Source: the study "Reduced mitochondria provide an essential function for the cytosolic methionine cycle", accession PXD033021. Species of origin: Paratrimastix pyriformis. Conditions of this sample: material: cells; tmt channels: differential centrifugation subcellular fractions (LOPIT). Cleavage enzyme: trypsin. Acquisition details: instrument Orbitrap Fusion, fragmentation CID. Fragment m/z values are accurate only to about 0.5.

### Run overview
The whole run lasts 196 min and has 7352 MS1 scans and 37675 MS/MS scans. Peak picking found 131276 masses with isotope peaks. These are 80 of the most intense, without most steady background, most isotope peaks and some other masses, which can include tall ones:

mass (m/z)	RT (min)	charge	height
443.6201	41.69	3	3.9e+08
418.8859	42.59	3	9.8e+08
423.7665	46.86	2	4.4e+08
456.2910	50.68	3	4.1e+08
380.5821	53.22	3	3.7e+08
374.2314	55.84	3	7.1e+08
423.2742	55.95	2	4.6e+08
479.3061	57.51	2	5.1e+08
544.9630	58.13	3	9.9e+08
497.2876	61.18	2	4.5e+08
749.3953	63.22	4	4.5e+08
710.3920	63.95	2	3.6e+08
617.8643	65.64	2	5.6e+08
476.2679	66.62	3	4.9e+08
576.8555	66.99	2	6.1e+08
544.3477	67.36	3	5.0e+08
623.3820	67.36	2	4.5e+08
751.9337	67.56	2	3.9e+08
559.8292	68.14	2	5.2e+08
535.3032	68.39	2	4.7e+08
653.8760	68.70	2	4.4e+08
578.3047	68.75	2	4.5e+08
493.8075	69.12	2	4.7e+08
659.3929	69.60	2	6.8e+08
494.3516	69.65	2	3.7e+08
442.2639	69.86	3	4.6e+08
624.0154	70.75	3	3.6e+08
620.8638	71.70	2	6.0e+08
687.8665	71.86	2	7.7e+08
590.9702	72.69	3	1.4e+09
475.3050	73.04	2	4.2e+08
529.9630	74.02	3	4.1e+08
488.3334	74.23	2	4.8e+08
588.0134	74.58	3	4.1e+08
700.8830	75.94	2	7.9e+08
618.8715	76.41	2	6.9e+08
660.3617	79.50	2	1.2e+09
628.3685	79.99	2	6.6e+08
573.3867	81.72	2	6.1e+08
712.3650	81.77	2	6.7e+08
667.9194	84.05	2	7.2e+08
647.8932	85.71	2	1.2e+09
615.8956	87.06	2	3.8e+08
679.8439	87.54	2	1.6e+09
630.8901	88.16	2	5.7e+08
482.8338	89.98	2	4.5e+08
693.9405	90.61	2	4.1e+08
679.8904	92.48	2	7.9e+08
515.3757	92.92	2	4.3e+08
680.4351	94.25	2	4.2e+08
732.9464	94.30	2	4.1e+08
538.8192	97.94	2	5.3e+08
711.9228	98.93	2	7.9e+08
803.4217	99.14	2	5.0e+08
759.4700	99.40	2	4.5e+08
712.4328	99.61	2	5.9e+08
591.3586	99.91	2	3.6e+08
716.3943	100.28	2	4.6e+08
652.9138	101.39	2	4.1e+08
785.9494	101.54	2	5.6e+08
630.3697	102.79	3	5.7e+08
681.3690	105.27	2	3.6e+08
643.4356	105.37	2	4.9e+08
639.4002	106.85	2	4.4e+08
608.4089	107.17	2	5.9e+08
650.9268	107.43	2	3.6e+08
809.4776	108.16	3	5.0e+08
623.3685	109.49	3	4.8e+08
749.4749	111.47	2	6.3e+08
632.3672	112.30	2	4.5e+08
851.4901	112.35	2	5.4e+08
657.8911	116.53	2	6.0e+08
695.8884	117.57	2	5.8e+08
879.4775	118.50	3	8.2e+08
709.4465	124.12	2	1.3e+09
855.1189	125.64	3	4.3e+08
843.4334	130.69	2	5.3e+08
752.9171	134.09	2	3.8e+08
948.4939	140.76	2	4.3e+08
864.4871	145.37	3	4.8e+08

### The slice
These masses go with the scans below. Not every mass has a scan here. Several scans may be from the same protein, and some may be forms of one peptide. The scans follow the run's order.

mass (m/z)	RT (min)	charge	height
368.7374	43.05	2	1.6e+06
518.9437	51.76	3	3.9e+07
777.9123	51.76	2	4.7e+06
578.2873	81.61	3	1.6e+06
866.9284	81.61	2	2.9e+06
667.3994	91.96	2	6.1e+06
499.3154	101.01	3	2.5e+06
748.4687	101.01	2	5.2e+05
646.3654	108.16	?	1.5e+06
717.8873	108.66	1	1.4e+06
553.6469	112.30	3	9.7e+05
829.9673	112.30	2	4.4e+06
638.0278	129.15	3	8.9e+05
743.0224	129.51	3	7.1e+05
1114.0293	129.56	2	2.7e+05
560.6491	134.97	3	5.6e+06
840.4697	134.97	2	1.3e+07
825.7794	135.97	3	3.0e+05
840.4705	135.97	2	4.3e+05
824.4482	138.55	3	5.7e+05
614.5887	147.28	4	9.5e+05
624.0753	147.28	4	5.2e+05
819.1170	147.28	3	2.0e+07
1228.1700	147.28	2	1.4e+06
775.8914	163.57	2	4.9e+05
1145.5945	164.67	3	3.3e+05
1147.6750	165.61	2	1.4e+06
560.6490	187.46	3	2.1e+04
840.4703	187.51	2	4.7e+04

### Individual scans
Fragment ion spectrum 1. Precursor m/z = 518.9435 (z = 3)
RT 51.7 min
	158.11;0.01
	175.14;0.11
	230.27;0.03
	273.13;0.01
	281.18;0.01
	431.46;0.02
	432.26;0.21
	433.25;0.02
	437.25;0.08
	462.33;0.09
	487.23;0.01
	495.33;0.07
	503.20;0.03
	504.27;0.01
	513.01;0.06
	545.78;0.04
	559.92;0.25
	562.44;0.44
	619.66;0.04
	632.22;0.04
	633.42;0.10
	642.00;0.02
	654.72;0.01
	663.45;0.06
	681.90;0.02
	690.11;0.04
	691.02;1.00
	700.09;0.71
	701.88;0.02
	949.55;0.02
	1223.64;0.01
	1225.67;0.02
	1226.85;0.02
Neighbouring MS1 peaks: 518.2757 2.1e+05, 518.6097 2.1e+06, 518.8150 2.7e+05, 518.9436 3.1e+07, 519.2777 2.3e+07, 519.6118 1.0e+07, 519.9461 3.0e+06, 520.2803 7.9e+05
What it could be:
#1 (tmt)-SDAEK(tmt)EFDR, probability 98%
Source protein: Succinate-semialdehyde dehydrogenase, mitochondrial (PAPYR_1330, A0ABQ8UZC9)
Assigned peaks: 175.14 is y1; 432.26 is b2; 433.25 is b2 13C; 437.25 is y3; 462.33 is y5(2+); 495.33 is b5(2+); 503.20 is b3; 504.27 is b3 13C; 513.01 is parent-H2O(3+); 559.92 is b6(2+); 562.44 is y7(2+); 619.66 is y8(2+); 632.22 is b4; 633.42 is b7(2+); 691.02 is b8(2+)

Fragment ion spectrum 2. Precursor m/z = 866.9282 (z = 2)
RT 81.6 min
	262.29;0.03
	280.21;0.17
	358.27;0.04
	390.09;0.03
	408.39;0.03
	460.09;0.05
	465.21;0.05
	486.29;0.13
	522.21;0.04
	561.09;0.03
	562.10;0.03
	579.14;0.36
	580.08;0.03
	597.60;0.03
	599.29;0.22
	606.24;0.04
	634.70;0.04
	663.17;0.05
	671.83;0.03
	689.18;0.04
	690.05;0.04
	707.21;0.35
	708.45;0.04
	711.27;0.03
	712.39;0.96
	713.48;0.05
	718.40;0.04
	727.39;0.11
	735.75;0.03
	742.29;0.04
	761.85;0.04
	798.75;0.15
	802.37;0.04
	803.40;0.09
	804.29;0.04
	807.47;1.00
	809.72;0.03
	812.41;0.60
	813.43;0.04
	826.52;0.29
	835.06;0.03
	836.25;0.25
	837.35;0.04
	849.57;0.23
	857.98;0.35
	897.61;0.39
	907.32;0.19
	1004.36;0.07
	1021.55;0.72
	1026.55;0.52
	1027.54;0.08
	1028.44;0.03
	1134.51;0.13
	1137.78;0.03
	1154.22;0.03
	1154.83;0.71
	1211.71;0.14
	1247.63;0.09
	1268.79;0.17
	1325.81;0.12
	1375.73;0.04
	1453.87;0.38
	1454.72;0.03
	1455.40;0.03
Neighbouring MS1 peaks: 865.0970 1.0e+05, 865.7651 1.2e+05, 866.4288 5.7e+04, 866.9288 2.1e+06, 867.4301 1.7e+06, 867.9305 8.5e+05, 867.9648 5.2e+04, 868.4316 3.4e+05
What it could be:
#1 (tmt)-GAQLINAEQGGGQC(cam)T, probability 99%
Source protein: Succinate-semialdehyde dehydrogenase, mitochondrial (PAPYR_1330, A0ABQ8UZC9)
Assigned peaks: 280.21 is y2; 358.27 is b2; 390.09 is y3-H2O; 408.39 is y3; 465.21 is y4; 486.29 is b3; 522.21 is y5; 561.09 is y6-H2O; 579.14 is y6; 580.08 is y6 13C; 599.29 is b4; 689.18 is y7-H2O; 707.21 is y7; 712.39 is b5; 713.48 is b5 13C; 826.52 is b6; 836.25 is y8; 837.35 is y8 13C; 857.98 is parent-H2O(2+); 897.61 is b7; 907.32 is y9; 1004.36 is y10-NH3; 1021.55 is y10; 1026.55 is b8; 1027.54 is b8 13C; 1134.51 is y11; 1137.78 is b9-NH3; 1154.83 is b9; 1211.71 is b10; 1247.63 is y12; 1268.79 is b11; 1325.81 is b12; 1375.73 is y13; 1453.87 is b13; 1454.72 is b13 13C

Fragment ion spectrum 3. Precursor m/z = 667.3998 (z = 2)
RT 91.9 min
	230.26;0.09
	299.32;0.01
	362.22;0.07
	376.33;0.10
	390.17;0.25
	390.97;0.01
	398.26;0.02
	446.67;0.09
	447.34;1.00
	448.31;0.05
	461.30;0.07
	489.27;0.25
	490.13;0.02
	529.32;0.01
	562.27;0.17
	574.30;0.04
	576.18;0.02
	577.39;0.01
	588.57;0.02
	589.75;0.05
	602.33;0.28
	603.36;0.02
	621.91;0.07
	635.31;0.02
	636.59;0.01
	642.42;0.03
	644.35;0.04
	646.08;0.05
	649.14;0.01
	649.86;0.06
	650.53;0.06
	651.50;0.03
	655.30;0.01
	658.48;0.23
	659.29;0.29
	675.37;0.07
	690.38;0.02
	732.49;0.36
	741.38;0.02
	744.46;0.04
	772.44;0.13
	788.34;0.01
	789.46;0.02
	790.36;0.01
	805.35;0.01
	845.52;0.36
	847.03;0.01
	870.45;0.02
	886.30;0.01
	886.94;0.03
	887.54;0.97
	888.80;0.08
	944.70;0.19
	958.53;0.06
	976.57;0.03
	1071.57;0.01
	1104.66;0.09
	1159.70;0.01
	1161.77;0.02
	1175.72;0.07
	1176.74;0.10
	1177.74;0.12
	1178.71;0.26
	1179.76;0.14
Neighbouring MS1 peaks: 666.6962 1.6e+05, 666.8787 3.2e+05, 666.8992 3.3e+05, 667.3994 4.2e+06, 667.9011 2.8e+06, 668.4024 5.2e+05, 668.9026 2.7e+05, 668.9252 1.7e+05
What it could be:
#1 (tmt)-C(cam)VLGLDAK(tmt), probability 99%
Source protein: Succinate-semialdehyde dehydrogenase, mitochondrial (PAPYR_1330, A0ABQ8UZC9)
Assigned peaks: 362.22 is a1; 376.33 is y1; 390.17 is b1; 390.97 is b1 13C; 447.34 is y2; 448.31 is y2 13C; 461.30 is a2; 489.27 is b2; 490.13 is b2 13C; 562.27 is y3; 574.30 is a3; 602.33 is b3; 603.36 is b3 13C; 658.48 is parent-H2O(2+); 659.29 is b4; 675.37 is y4; 732.49 is y5; 744.46 is a5; 772.44 is b5; 845.52 is y6; 887.54 is b6; 944.70 is y7; 958.53 is b7

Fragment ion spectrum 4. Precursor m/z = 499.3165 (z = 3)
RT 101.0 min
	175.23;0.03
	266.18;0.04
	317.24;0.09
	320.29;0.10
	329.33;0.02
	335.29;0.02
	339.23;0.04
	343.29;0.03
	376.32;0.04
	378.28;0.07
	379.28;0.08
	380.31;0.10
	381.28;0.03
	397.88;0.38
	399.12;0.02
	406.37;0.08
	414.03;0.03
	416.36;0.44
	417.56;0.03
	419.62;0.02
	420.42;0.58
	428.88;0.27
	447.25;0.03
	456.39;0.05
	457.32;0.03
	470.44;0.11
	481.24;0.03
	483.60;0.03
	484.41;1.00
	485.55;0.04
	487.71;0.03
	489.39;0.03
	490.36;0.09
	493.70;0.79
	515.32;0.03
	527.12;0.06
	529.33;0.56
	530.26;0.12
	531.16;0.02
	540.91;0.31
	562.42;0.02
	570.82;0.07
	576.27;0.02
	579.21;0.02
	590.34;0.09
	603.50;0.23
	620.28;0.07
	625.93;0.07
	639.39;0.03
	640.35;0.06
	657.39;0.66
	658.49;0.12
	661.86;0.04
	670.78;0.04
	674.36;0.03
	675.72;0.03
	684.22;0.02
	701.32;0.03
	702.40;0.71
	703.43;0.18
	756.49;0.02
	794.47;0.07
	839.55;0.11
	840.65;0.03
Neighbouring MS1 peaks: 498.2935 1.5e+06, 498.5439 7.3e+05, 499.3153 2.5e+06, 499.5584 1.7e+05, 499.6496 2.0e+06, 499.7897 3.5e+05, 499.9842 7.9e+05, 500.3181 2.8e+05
What it could be:
#1 (tmt)-LIFVHQIVAAR, probability 99%
Source protein: Succinate-semialdehyde dehydrogenase, mitochondrial (PAPYR_1330, A0ABQ8UZC9)
Assigned peaks: 175.23 is y1; 317.24 is y3; 329.33 is y6(2+); 343.29 is b1; 397.88 is y7(2+); 416.36 is y4; 420.42 is b5(2+); 447.25 is y8(2+); 456.39 is b2; 484.41 is b6(2+); 493.70 is parent-H2O(3+); 529.33 is y5; 530.26 is y5 13C; 540.91 is b7(2+); 590.34 is b8(2+); 603.50 is b3; 625.93 is b9(2+); 657.39 is y6; 658.49 is y6 13C; 702.40 is b4; 703.43 is b4 13C; 794.47 is y7; 839.55 is b5; 840.65 is b5 13C

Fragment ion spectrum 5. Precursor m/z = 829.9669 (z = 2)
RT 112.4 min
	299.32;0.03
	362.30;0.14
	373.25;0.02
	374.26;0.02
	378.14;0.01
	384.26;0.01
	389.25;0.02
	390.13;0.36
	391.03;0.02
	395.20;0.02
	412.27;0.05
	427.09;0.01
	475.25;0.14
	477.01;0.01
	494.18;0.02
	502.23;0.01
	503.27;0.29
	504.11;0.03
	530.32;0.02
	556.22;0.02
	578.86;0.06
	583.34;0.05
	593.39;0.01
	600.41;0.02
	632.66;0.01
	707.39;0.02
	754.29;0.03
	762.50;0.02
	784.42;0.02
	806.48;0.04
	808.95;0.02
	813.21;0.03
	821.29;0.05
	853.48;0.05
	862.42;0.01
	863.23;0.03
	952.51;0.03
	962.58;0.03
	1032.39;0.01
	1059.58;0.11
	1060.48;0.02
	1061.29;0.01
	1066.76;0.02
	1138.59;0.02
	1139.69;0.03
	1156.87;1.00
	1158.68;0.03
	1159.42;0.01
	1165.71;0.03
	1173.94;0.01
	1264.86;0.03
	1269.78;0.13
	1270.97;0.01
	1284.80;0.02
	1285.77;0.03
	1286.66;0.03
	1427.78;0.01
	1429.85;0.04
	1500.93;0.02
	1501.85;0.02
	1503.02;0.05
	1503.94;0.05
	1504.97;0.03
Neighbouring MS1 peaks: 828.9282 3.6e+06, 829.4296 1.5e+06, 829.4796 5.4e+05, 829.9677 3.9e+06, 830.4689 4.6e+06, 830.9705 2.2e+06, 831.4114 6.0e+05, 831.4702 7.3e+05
What it could be:
#1 (tmt)-C(cam)LPPGVVNVVYGR, probability 99%
Source protein: Succinate-semialdehyde dehydrogenase, mitochondrial (PAPYR_1330, A0ABQ8UZC9)
Assigned peaks: 362.30 is a1; 390.13 is b1; 391.03 is b1 13C; 395.20 is y3; 475.25 is a2; 494.18 is y4; 503.27 is b2; 504.11 is b2 13C; 578.86 is y11(2+); 593.39 is y5; 600.41 is b3; 707.39 is y6; 754.29 is b5; 806.48 is y7; 853.48 is b6; 952.51 is b7; 962.58 is y9; 1059.58 is y10; 1060.48 is y10 13C; 1066.76 is b8; 1138.59 is y11-H2O; 1139.69 is y11-NH3; 1156.87 is y11; 1165.71 is b9; 1264.86 is b10; 1269.78 is y12; 1270.97 is y12 13C; 1427.78 is b11

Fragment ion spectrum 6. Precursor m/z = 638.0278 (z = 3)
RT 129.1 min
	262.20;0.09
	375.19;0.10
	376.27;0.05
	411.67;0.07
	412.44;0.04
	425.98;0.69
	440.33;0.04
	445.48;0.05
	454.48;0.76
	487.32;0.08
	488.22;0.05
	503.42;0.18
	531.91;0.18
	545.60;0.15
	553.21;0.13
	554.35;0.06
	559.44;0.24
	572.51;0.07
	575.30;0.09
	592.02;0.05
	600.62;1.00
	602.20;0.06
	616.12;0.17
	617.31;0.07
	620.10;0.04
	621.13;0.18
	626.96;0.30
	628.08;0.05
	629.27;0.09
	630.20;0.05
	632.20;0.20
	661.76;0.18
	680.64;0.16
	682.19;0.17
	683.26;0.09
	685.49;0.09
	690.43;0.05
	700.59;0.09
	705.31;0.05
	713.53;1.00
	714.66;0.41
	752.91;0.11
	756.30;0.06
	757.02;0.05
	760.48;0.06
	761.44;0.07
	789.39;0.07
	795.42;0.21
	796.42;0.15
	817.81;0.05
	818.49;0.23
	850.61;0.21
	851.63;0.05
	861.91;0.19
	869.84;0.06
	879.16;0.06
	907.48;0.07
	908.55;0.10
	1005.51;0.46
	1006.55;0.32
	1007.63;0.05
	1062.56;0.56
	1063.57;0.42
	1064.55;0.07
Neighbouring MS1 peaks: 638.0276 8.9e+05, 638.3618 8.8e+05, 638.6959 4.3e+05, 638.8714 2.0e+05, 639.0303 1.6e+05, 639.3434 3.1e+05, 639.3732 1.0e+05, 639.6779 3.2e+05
What it could be:
#1 (tmt)-LGSLLHGPILEC(cam)FAR, probability 99%
Source protein: Succinate-semialdehyde dehydrogenase, mitochondrial (PAPYR_1330, A0ABQ8UZC9)
Assigned peaks: 375.19 is y3-H2O; 425.98 is b6(2+); 454.48 is b7(2+); 487.32 is b3; 503.42 is y8(2+); 531.91 is y9(2+); 553.21 is y4; 554.35 is y4 13C; 559.44 is b9(2+); 600.62 is y10(2+); 616.12 is b10(2+); 632.20 is parent-H2O(3+); 680.64 is b11(2+); 682.19 is y5; 683.26 is y5 13C; 685.49 is a5; 713.53 is b5 or y12(2+); 757.02 is y13(2+); 760.48 is b12(2+); 795.42 is y6; 850.61 is b6; 851.63 is b6 13C; 907.48 is b7; 908.55 is y7; 1005.51 is y8; 1006.55 is y8 13C; 1062.56 is y9; 1063.57 is y9 13C

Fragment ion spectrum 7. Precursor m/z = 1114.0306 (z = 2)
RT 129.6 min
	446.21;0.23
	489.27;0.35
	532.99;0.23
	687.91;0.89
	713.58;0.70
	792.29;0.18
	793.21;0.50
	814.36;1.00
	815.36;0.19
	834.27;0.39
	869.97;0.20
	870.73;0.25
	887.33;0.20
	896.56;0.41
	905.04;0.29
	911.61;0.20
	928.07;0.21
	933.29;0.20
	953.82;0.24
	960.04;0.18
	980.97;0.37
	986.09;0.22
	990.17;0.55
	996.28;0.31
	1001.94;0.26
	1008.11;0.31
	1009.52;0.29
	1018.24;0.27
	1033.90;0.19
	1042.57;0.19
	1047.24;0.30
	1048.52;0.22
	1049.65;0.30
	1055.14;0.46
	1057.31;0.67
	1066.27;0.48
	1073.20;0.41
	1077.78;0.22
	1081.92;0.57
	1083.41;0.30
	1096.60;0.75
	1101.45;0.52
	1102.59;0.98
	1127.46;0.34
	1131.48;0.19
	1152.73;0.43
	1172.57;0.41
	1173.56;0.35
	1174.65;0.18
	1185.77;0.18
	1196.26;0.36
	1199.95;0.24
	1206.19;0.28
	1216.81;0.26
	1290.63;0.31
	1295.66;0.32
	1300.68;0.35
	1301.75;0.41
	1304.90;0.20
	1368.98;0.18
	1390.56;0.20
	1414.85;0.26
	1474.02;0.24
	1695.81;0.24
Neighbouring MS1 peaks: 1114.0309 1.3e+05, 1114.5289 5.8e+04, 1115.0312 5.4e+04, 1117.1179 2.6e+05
What it could be:
#1 (ac)-MQC(cam)APIAIQAPAVM(ox)PTGPC(cam)R, probability 90%
Source protein: Succinate-semialdehyde dehydrogenase, mitochondrial (PAPYR_1330, A0ABQ8UZC9)
Assigned peaks: 489.27 is y4; 532.99 is b4; 814.36 is b7; 815.36 is b7 13C; 834.27 is y7; 933.29 is y8; 1101.45 is y10; 1172.57 is y11; 1173.56 is y11 13C; 1300.68 is y12

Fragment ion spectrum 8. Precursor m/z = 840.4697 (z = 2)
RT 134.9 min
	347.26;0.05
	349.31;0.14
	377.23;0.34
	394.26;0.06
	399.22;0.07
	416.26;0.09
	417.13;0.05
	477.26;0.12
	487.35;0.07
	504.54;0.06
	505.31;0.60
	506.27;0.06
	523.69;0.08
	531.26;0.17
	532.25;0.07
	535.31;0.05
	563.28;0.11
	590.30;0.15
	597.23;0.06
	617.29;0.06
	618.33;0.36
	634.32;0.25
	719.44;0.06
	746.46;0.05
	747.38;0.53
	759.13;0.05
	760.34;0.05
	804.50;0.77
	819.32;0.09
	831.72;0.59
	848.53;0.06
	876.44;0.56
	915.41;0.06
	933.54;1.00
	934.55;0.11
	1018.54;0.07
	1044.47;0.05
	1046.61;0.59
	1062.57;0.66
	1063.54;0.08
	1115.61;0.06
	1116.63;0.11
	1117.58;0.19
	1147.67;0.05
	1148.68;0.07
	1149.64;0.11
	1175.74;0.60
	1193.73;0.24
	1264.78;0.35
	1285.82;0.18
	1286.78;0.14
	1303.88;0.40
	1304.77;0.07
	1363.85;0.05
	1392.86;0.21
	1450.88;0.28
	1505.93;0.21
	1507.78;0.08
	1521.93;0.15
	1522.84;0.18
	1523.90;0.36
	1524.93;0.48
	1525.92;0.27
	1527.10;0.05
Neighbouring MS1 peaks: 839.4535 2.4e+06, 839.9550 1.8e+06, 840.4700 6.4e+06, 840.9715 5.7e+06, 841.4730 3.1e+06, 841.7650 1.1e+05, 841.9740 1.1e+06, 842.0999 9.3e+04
What it could be:
#1 (tmt)-FQIEEGIFAQIR, probability 99%
Source protein: Succinate-semialdehyde dehydrogenase, mitochondrial (PAPYR_1330, A0ABQ8UZC9)
Assigned peaks: 349.31 is a1; 377.23 is b1; 399.22 is y3-NH3; 416.26 is y3; 477.26 is a2; 505.31 is b2; 506.27 is b2 13C; 590.30 is a3; 617.29 is y5-NH3; 618.33 is b3; 634.32 is y5; 719.44 is a4; 747.38 is y6 or b4; 804.50 is y7; 831.72 is parent-H2O(2+); 848.53 is a5; 876.44 is b5; 933.54 is y8; 934.55 is y8 13C; 1018.54 is a7; 1044.47 is y9-H2O; 1046.61 is b7; 1062.57 is y9; 1063.54 is y9 13C; 1175.74 is y10; 1193.73 is b8; 1264.78 is b9; 1285.82 is y11-H2O; 1286.78 is y11-H2O 13C; 1303.88 is y11; 1304.77 is y11 13C; 1392.86 is b10; 1505.93 is b11

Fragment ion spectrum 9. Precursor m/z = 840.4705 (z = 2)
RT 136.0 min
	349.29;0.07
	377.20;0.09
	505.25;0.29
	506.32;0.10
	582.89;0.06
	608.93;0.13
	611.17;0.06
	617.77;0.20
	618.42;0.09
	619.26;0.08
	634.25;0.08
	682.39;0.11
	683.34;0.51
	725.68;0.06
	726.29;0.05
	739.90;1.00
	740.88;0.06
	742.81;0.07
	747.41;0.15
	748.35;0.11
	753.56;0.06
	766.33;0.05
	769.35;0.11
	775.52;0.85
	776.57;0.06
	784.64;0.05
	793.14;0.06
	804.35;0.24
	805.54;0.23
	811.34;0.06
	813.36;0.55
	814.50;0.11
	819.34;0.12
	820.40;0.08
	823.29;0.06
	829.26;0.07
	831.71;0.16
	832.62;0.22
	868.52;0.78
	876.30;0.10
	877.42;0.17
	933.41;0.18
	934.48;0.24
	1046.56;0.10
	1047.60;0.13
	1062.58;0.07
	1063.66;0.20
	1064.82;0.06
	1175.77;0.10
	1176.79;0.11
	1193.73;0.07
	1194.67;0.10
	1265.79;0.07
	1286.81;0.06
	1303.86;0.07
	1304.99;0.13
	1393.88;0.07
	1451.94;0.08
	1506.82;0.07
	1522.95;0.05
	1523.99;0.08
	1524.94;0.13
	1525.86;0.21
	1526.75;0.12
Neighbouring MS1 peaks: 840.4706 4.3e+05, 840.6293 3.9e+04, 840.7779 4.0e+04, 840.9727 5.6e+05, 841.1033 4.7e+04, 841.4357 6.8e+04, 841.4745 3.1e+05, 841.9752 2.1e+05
Same precursor as scan 8. The peaks in common include scan 8's b2, b3, b5, b7, b8, y5, y7 and y9.
What it could be:
#1 (tmt)-FQIEEGIFAQIR, probability 99%
Source protein: Succinate-semialdehyde dehydrogenase, mitochondrial (PAPYR_1330, A0ABQ8UZC9)
Assigned peaks: 349.29 is a1; 377.20 is b1; 505.25 is b2; 506.32 is b2 13C; 618.42 is b3; 634.25 is y5; 747.41 is b4 or y6; 804.35 is y7; 831.71 is parent-H2O(2+); 876.30 is b5; 933.41 is b6 or y8; 1046.56 is b7; 1062.58 is y9; 1193.73 is b8

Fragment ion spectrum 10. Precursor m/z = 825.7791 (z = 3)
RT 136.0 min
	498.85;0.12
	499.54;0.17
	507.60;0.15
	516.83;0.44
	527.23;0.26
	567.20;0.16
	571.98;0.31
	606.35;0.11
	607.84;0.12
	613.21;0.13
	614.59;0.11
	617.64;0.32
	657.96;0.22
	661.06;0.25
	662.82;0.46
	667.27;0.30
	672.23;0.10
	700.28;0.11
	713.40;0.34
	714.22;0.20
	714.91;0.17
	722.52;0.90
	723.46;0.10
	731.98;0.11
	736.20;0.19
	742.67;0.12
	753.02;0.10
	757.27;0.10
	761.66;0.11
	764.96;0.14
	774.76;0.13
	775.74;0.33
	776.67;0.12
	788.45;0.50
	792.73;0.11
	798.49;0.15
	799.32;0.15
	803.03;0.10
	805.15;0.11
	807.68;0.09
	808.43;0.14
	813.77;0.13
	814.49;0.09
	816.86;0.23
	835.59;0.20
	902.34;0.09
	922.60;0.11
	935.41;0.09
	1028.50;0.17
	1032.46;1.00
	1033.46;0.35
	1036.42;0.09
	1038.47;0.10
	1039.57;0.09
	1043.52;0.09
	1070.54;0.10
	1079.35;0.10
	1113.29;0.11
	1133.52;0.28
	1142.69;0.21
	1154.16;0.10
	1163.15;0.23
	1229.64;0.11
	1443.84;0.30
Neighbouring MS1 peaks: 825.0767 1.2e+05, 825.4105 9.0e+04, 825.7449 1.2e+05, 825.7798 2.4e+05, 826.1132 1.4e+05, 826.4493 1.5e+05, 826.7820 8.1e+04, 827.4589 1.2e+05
What it could be:
#1 (tmt)-VGLPW(kyn)AEGVSLTPM(ox)PEADK(tmt), probability 35%
Source protein: Succinate-semialdehyde dehydrogenase, mitochondrial (PAPYR_1330, A0ABQ8UZC9), if the peptide is right
Assigned peaks: 499.54 is b3; 516.83 is y7(2+); 571.98 is b9(2+); 662.82 is b11-H2O(2+); 667.27 is y10(2+); 672.23 is b11(2+); 713.40 is b12-H2O(2+); 722.52 is b12(2+); 788.45 is y5; 835.59 is b14-H2O(2+); 935.41 is y6; 1032.46 is y7; 1033.46 is y7 13C; 1043.52 is b8; 1133.52 is y8; 1142.69 is b9; 1229.64 is b10; 1443.84 is b12

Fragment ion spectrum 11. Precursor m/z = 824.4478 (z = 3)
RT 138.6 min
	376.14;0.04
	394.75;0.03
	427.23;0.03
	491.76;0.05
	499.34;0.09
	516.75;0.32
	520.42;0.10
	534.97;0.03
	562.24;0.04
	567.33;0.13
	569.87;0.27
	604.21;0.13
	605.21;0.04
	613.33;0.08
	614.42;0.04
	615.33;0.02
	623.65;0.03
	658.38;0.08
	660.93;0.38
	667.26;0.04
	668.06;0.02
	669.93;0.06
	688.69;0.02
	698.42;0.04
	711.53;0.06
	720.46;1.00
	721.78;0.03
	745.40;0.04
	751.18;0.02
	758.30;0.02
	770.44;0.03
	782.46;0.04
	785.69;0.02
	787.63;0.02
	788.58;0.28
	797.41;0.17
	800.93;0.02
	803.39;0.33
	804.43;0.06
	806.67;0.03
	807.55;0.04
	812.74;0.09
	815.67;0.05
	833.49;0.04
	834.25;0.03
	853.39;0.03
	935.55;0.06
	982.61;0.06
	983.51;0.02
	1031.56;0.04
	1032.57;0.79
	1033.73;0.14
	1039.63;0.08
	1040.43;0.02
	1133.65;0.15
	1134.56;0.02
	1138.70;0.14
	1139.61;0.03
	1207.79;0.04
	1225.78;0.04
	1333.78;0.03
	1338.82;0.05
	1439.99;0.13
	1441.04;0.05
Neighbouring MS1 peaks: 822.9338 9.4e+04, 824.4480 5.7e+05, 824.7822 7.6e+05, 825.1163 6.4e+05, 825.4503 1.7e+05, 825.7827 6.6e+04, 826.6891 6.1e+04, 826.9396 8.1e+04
What it could be:
#1 (tmt)-VGLPWAEGVSLTPM(ox)PEADK(tmt), probability 99%
Source protein: Succinate-semialdehyde dehydrogenase, mitochondrial (PAPYR_1330, A0ABQ8UZC9)
Assigned peaks: 394.75 is y5(2+); 499.34 is b3; 516.75 is y7(2+); 520.42 is b8(2+); 567.33 is y8(2+); 569.87 is b9(2+); 613.33 is b10(2+); 660.93 is b11-H2O(2+); 669.93 is b11(2+); 720.46 is b12(2+); 745.40 is y12(2+); 770.44 is y5-H2O; 782.46 is b5; 788.58 is y5; 833.49 is b14-H2O(2+); 935.55 is y6; 982.61 is b7; 983.51 is b7 13C; 1032.57 is y7; 1033.73 is y7 13C; 1039.63 is b8; 1040.43 is b8 13C; 1133.65 is y8; 1134.56 is y8 13C; 1138.70 is b9; 1139.61 is b9 13C; 1225.78 is b10; 1333.78 is y10; 1338.82 is b11; 1439.99 is b12; 1441.04 is b12 13C

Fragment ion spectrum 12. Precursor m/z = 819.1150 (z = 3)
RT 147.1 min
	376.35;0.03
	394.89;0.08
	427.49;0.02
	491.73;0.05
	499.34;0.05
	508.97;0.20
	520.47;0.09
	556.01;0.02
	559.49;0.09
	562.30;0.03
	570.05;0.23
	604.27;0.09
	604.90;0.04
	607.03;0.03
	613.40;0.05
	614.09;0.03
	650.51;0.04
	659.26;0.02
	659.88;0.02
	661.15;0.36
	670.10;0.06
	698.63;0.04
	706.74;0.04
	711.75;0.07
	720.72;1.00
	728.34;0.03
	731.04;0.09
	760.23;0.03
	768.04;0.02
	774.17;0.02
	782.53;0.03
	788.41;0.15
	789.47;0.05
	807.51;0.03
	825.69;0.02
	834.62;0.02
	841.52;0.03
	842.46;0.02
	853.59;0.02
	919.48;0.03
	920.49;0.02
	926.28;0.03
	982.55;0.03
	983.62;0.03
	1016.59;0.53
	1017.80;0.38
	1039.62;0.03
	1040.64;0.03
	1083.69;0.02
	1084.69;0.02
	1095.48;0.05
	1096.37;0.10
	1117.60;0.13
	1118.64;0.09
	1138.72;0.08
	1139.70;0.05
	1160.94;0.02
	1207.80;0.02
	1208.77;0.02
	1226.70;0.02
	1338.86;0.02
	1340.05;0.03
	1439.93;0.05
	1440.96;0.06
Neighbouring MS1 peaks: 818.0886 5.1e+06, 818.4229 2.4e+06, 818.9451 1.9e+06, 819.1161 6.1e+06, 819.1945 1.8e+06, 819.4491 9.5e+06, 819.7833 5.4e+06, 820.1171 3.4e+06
Against scan 11, the neutral mass is about 16.00 Da lighter. Shared peaks include scan 11's b9(2+), b10(2+), b11, b11(2+), b12, b12(2+), y5 and y5(2+). Moved by the same mass, divided by the ion's charge: that scan's y6 to 919.48, y7 to 1016.59, y7(2+) to 508.97, y8 to 1117.60, y8(2+) to 559.49.
What it could be:
#1 (tmt)-VGLPWAEGVSLTPMPEADK(tmt), probability 99%
Source protein: Succinate-semialdehyde dehydrogenase, mitochondrial (PAPYR_1330, A0ABQ8UZC9)
Assigned peaks: 376.35 is y1; 394.89 is y5(2+); 499.34 is b3; 508.97 is y7(2+); 520.47 is b8(2+); 559.49 is y8(2+); 562.30 is y3; 570.05 is b9(2+); 604.27 is b10-H2O(2+); 613.40 is b10(2+); 661.15 is b11-H2O(2+); 670.10 is b11(2+); 720.72 is b12(2+); 782.53 is b5; 788.41 is y5; 789.47 is y5 13C; 834.62 is b14(2+); 853.59 is b6; 919.48 is y6; 920.49 is y6 13C; 982.55 is b7; 1016.59 is y7; 1039.62 is b8; 1117.60 is y8; 1118.64 is y8 13C; 1138.72 is b9; 1139.70 is b9 13C; 1207.80 is b10-H2O; 1338.86 is b11; 1439.93 is b12

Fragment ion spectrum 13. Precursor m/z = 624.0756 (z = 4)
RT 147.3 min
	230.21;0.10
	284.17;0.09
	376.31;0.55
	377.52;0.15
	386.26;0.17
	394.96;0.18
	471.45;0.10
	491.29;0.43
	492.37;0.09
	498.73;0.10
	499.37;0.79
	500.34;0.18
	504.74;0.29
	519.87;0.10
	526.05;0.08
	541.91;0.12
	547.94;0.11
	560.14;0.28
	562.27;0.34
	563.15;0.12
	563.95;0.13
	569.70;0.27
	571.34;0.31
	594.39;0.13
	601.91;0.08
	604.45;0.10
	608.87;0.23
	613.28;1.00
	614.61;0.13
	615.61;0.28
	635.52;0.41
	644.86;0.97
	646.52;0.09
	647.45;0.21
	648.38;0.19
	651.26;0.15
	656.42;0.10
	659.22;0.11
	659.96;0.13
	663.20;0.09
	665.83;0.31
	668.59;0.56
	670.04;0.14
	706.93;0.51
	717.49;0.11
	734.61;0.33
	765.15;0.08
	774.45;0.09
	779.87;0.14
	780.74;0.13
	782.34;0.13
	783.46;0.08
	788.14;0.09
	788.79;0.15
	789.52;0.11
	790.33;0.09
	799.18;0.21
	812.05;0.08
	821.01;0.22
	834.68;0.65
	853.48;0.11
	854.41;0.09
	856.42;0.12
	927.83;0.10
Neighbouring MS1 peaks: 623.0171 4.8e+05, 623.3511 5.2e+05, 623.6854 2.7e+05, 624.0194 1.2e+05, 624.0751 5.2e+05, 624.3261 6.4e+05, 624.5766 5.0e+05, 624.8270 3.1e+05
What it could be: unassigned

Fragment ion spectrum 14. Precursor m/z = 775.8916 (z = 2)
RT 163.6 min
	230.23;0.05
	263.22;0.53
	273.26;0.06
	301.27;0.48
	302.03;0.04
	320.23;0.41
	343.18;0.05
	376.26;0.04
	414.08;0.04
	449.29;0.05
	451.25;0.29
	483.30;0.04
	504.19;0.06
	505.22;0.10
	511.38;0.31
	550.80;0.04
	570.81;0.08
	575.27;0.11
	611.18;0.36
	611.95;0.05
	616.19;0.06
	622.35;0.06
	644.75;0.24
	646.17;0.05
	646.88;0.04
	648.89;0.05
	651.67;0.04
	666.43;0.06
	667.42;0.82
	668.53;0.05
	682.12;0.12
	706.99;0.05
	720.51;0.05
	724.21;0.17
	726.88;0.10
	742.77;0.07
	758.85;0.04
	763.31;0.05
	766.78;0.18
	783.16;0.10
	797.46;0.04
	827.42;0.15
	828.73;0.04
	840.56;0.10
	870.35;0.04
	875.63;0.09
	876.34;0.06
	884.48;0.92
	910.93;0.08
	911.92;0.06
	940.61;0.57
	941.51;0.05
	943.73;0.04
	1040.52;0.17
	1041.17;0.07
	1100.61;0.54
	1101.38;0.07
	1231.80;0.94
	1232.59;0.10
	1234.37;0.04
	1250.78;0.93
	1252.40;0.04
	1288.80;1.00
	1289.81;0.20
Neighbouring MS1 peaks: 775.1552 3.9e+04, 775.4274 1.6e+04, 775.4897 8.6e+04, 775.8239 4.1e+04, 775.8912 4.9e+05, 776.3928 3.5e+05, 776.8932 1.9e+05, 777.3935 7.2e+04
What it could be:
#1 (tmt)-APLGVC(cam)LC(cam)MGPF, probability 99%
Source protein: Succinate-semialdehyde dehydrogenase, mitochondrial (PAPYR_1330, A0ABQ8UZC9)
Assigned peaks: 263.22 is y2; 273.26 is a1; 301.27 is b1; 320.23 is y3; 451.25 is y4; 511.38 is b3; 611.18 is y5; 667.42 is b5; 668.53 is b5 13C; 724.21 is y6; 766.78 is parent-H2O(2+); 827.42 is b6; 884.48 is y7; 940.61 is b7; 941.51 is b7 13C; 1040.52 is y9; 1100.61 is b8; 1231.80 is b9; 1250.78 is y11; 1288.80 is b10; 1289.81 is b10 13C

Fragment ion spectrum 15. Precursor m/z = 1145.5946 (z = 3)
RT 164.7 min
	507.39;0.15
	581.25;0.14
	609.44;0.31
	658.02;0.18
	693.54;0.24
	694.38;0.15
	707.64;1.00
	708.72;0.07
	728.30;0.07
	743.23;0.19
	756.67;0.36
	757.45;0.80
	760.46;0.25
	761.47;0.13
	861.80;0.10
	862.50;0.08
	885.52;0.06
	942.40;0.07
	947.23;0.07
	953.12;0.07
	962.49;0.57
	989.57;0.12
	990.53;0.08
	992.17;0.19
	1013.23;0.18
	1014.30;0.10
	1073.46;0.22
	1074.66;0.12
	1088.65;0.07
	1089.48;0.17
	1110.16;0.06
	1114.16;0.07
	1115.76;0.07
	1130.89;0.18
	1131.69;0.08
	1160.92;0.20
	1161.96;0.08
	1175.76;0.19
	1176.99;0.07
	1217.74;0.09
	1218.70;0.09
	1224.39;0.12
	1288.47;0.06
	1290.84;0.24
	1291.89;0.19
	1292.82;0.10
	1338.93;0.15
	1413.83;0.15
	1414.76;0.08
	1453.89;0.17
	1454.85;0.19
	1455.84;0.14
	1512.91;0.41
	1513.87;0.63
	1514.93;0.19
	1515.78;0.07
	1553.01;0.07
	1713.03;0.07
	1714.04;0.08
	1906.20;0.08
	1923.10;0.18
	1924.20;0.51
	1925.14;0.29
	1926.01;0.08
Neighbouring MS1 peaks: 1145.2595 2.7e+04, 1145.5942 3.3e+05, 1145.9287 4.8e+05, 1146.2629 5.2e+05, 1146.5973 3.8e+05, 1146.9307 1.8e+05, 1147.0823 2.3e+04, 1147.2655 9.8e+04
What it could be:
#1 (tmt)-IFHEEQFGPVVPIC(cam)VYN(deam)SVQTPLDFIR, probability 75%
#2 (tmt)-IFHEEQ(deam)FGPVVPIC(cam)VYNSVQTPLDFIR, probability 10%
#3 (tmt)-IFHEEQFGPVVPIC(cam)VYNSVQ(deam)TPLDFIR, probability 5%
Too few site-determining ions to place the modification firmly.
Source protein: Succinate-semialdehyde dehydrogenase, mitochondrial (PAPYR_1330, A0ABQ8UZC9)
Assigned peaks (top candidate): 507.39 is b6(2+); 581.25 is b7(2+); 609.44 is b8(2+) or b3-H2O; 658.02 is b9(2+); 707.64 is b10(2+); 756.67 is b4; 760.46 is y6; 761.47 is y6 13C; 861.80 is y7 or b13(2+); 885.52 is b5; 942.40 is b14(2+); 953.12 is y16-H2O(2+); 962.49 is y16(2+); 989.57 is y8; 990.53 is y8 13C; 1073.46 is b16(2+); 1088.65 is y9; 1130.89 is b17(2+); 1160.92 is b7; 1161.96 is b7 13C; 1175.76 is y10; 1217.74 is b8; 1218.70 is b8 13C; 1290.84 is y11; 1291.89 is y11 13C; 1413.83 is b10; 1414.76 is b10 13C; 1453.89 is y12; 1454.85 is y12 13C; 1512.91 is b11; 1553.01 is y13; 1713.03 is y14; 1714.04 is y14 13C; 1906.20 is y16-NH3; 1923.10 is y16

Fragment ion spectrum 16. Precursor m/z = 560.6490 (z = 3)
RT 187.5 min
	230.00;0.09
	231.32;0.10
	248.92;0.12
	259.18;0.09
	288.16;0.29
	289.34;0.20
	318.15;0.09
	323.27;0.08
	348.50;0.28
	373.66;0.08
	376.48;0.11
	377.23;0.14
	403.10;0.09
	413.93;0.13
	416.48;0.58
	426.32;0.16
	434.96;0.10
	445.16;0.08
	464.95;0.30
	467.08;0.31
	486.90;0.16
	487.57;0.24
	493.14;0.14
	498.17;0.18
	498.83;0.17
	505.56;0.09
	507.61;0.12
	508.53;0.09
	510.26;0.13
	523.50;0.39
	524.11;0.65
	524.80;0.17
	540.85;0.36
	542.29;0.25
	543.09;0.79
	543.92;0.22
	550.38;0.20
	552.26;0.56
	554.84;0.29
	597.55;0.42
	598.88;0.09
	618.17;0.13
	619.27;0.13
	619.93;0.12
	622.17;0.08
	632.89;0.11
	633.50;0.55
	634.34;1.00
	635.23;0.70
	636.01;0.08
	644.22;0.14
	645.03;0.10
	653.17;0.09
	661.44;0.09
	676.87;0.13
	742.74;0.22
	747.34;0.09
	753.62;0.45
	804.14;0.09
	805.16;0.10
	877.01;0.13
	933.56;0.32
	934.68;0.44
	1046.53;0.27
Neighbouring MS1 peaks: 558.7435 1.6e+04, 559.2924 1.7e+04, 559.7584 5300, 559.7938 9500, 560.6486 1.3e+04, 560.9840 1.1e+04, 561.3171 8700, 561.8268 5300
Same neutral mass as scan 8, in a different charge state, but 53 min later. Shared peaks include scan 8's b1, b7, y3 and y5.
What it could be:
#1 (tmt)-FQIEEGIFAQIR, probability 99%
Source protein: Succinate-semialdehyde dehydrogenase, mitochondrial (PAPYR_1330, A0ABQ8UZC9)
Assigned peaks: 288.16 is y2; 377.23 is b1; 403.10 is y7(2+); 416.48 is y3; 467.08 is y8(2+) or b6(2+); 524.11 is b7(2+); 554.84 is parent-H2O(3+); 597.55 is b8(2+); 632.89 is b9(2+); 634.34 is y5; 747.34 is b4 or y6; 753.62 is b11(2+); 933.56 is y8 or b6; 1046.53 is b7

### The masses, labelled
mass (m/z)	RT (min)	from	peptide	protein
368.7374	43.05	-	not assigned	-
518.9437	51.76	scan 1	(tmt)-SDAEK(tmt)EFDR	Succinate-semialdehyde dehydrogenase, mitochondrial (A0ABQ8UZC9)
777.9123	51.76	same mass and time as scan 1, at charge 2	(tmt)-SDAEK(tmt)EFDR	Succinate-semialdehyde dehydrogenase, mitochondrial (A0ABQ8UZC9)
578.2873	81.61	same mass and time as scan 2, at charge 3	(tmt)-GAQLINAEQGGGQC(cam)T	Succinate-semialdehyde dehydrogenase, mitochondrial (A0ABQ8UZC9)
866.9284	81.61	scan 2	(tmt)-GAQLINAEQGGGQC(cam)T	Succinate-semialdehyde dehydrogenase, mitochondrial (A0ABQ8UZC9)
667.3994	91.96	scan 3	(tmt)-C(cam)VLGLDAK(tmt)	Succinate-semialdehyde dehydrogenase, mitochondrial (A0ABQ8UZC9)
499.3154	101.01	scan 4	(tmt)-LIFVHQIVAAR	Succinate-semialdehyde dehydrogenase, mitochondrial (A0ABQ8UZC9)
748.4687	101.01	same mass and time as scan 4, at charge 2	(tmt)-LIFVHQIVAAR	Succinate-semialdehyde dehydrogenase, mitochondrial (A0ABQ8UZC9)
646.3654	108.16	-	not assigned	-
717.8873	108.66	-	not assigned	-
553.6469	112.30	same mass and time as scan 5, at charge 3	(tmt)-C(cam)LPPGVVNVVYGR	Succinate-semialdehyde dehydrogenase, mitochondrial (A0ABQ8UZC9)
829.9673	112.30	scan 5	(tmt)-C(cam)LPPGVVNVVYGR	Succinate-semialdehyde dehydrogenase, mitochondrial (A0ABQ8UZC9)
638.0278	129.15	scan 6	(tmt)-LGSLLHGPILEC(cam)FAR	Succinate-semialdehyde dehydrogenase, mitochondrial (A0ABQ8UZC9)
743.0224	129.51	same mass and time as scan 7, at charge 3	(ac)-MQC(cam)APIAIQAPAVM(ox)PTGPC(cam)R	Succinate-semialdehyde dehydrogenase, mitochondrial (A0ABQ8UZC9)
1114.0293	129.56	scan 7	(ac)-MQC(cam)APIAIQAPAVM(ox)PTGPC(cam)R	Succinate-semialdehyde dehydrogenase, mitochondrial (A0ABQ8UZC9)
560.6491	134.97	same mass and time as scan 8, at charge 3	(tmt)-FQIEEGIFAQIR	Succinate-semialdehyde dehydrogenase, mitochondrial (A0ABQ8UZC9)
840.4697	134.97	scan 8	(tmt)-FQIEEGIFAQIR	Succinate-semialdehyde dehydrogenase, mitochondrial (A0ABQ8UZC9)
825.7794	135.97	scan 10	(tmt)-VGLPW(kyn)AEGVSLTPM(ox)PEADK(tmt) (only a guess)	Succinate-semialdehyde dehydrogenase, mitochondrial (A0ABQ8UZC9), if the peptide is right
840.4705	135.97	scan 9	(tmt)-FQIEEGIFAQIR	Succinate-semialdehyde dehydrogenase, mitochondrial (A0ABQ8UZC9)
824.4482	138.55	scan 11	(tmt)-VGLPWAEGVSLTPM(ox)PEADK(tmt)	Succinate-semialdehyde dehydrogenase, mitochondrial (A0ABQ8UZC9)
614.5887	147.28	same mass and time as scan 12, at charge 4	(tmt)-VGLPWAEGVSLTPMPEADK(tmt)	Succinate-semialdehyde dehydrogenase, mitochondrial (A0ABQ8UZC9)
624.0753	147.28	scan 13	not assigned	-
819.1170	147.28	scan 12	(tmt)-VGLPWAEGVSLTPMPEADK(tmt)	Succinate-semialdehyde dehydrogenase, mitochondrial (A0ABQ8UZC9)
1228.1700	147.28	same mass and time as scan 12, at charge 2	(tmt)-VGLPWAEGVSLTPMPEADK(tmt)	Succinate-semialdehyde dehydrogenase, mitochondrial (A0ABQ8UZC9)
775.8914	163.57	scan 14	(tmt)-APLGVC(cam)LC(cam)MGPF	Succinate-semialdehyde dehydrogenase, mitochondrial (A0ABQ8UZC9)
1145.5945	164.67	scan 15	(tmt)-IFHEEQFGPVVPIC(cam)VYN(deam)SVQTPLDFIR (site uncertain)	Succinate-semialdehyde dehydrogenase, mitochondrial (A0ABQ8UZC9)
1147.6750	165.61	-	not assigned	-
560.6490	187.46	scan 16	(tmt)-FQIEEGIFAQIR	Succinate-semialdehyde dehydrogenase, mitochondrial (A0ABQ8UZC9)
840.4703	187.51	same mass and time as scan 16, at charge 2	(tmt)-FQIEEGIFAQIR	Succinate-semialdehyde dehydrogenase, mitochondrial (A0ABQ8UZC9)

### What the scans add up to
- Scans 1, 2, 3, 4, 5, 6, 7, 8, 9, 11, 12, 14, 15 and 16: 11 peptides of Succinate-semialdehyde dehydrogenase, mitochondrial (PAPYR_1330, A0ABQ8UZC9). These scans cover residues 1-20, 160-168, 190-201, 203-214, 242-269, 308-315, 350-360, 374-392, 407-421 and 439-465 of its 568 residues. Scan 10 may belong here too.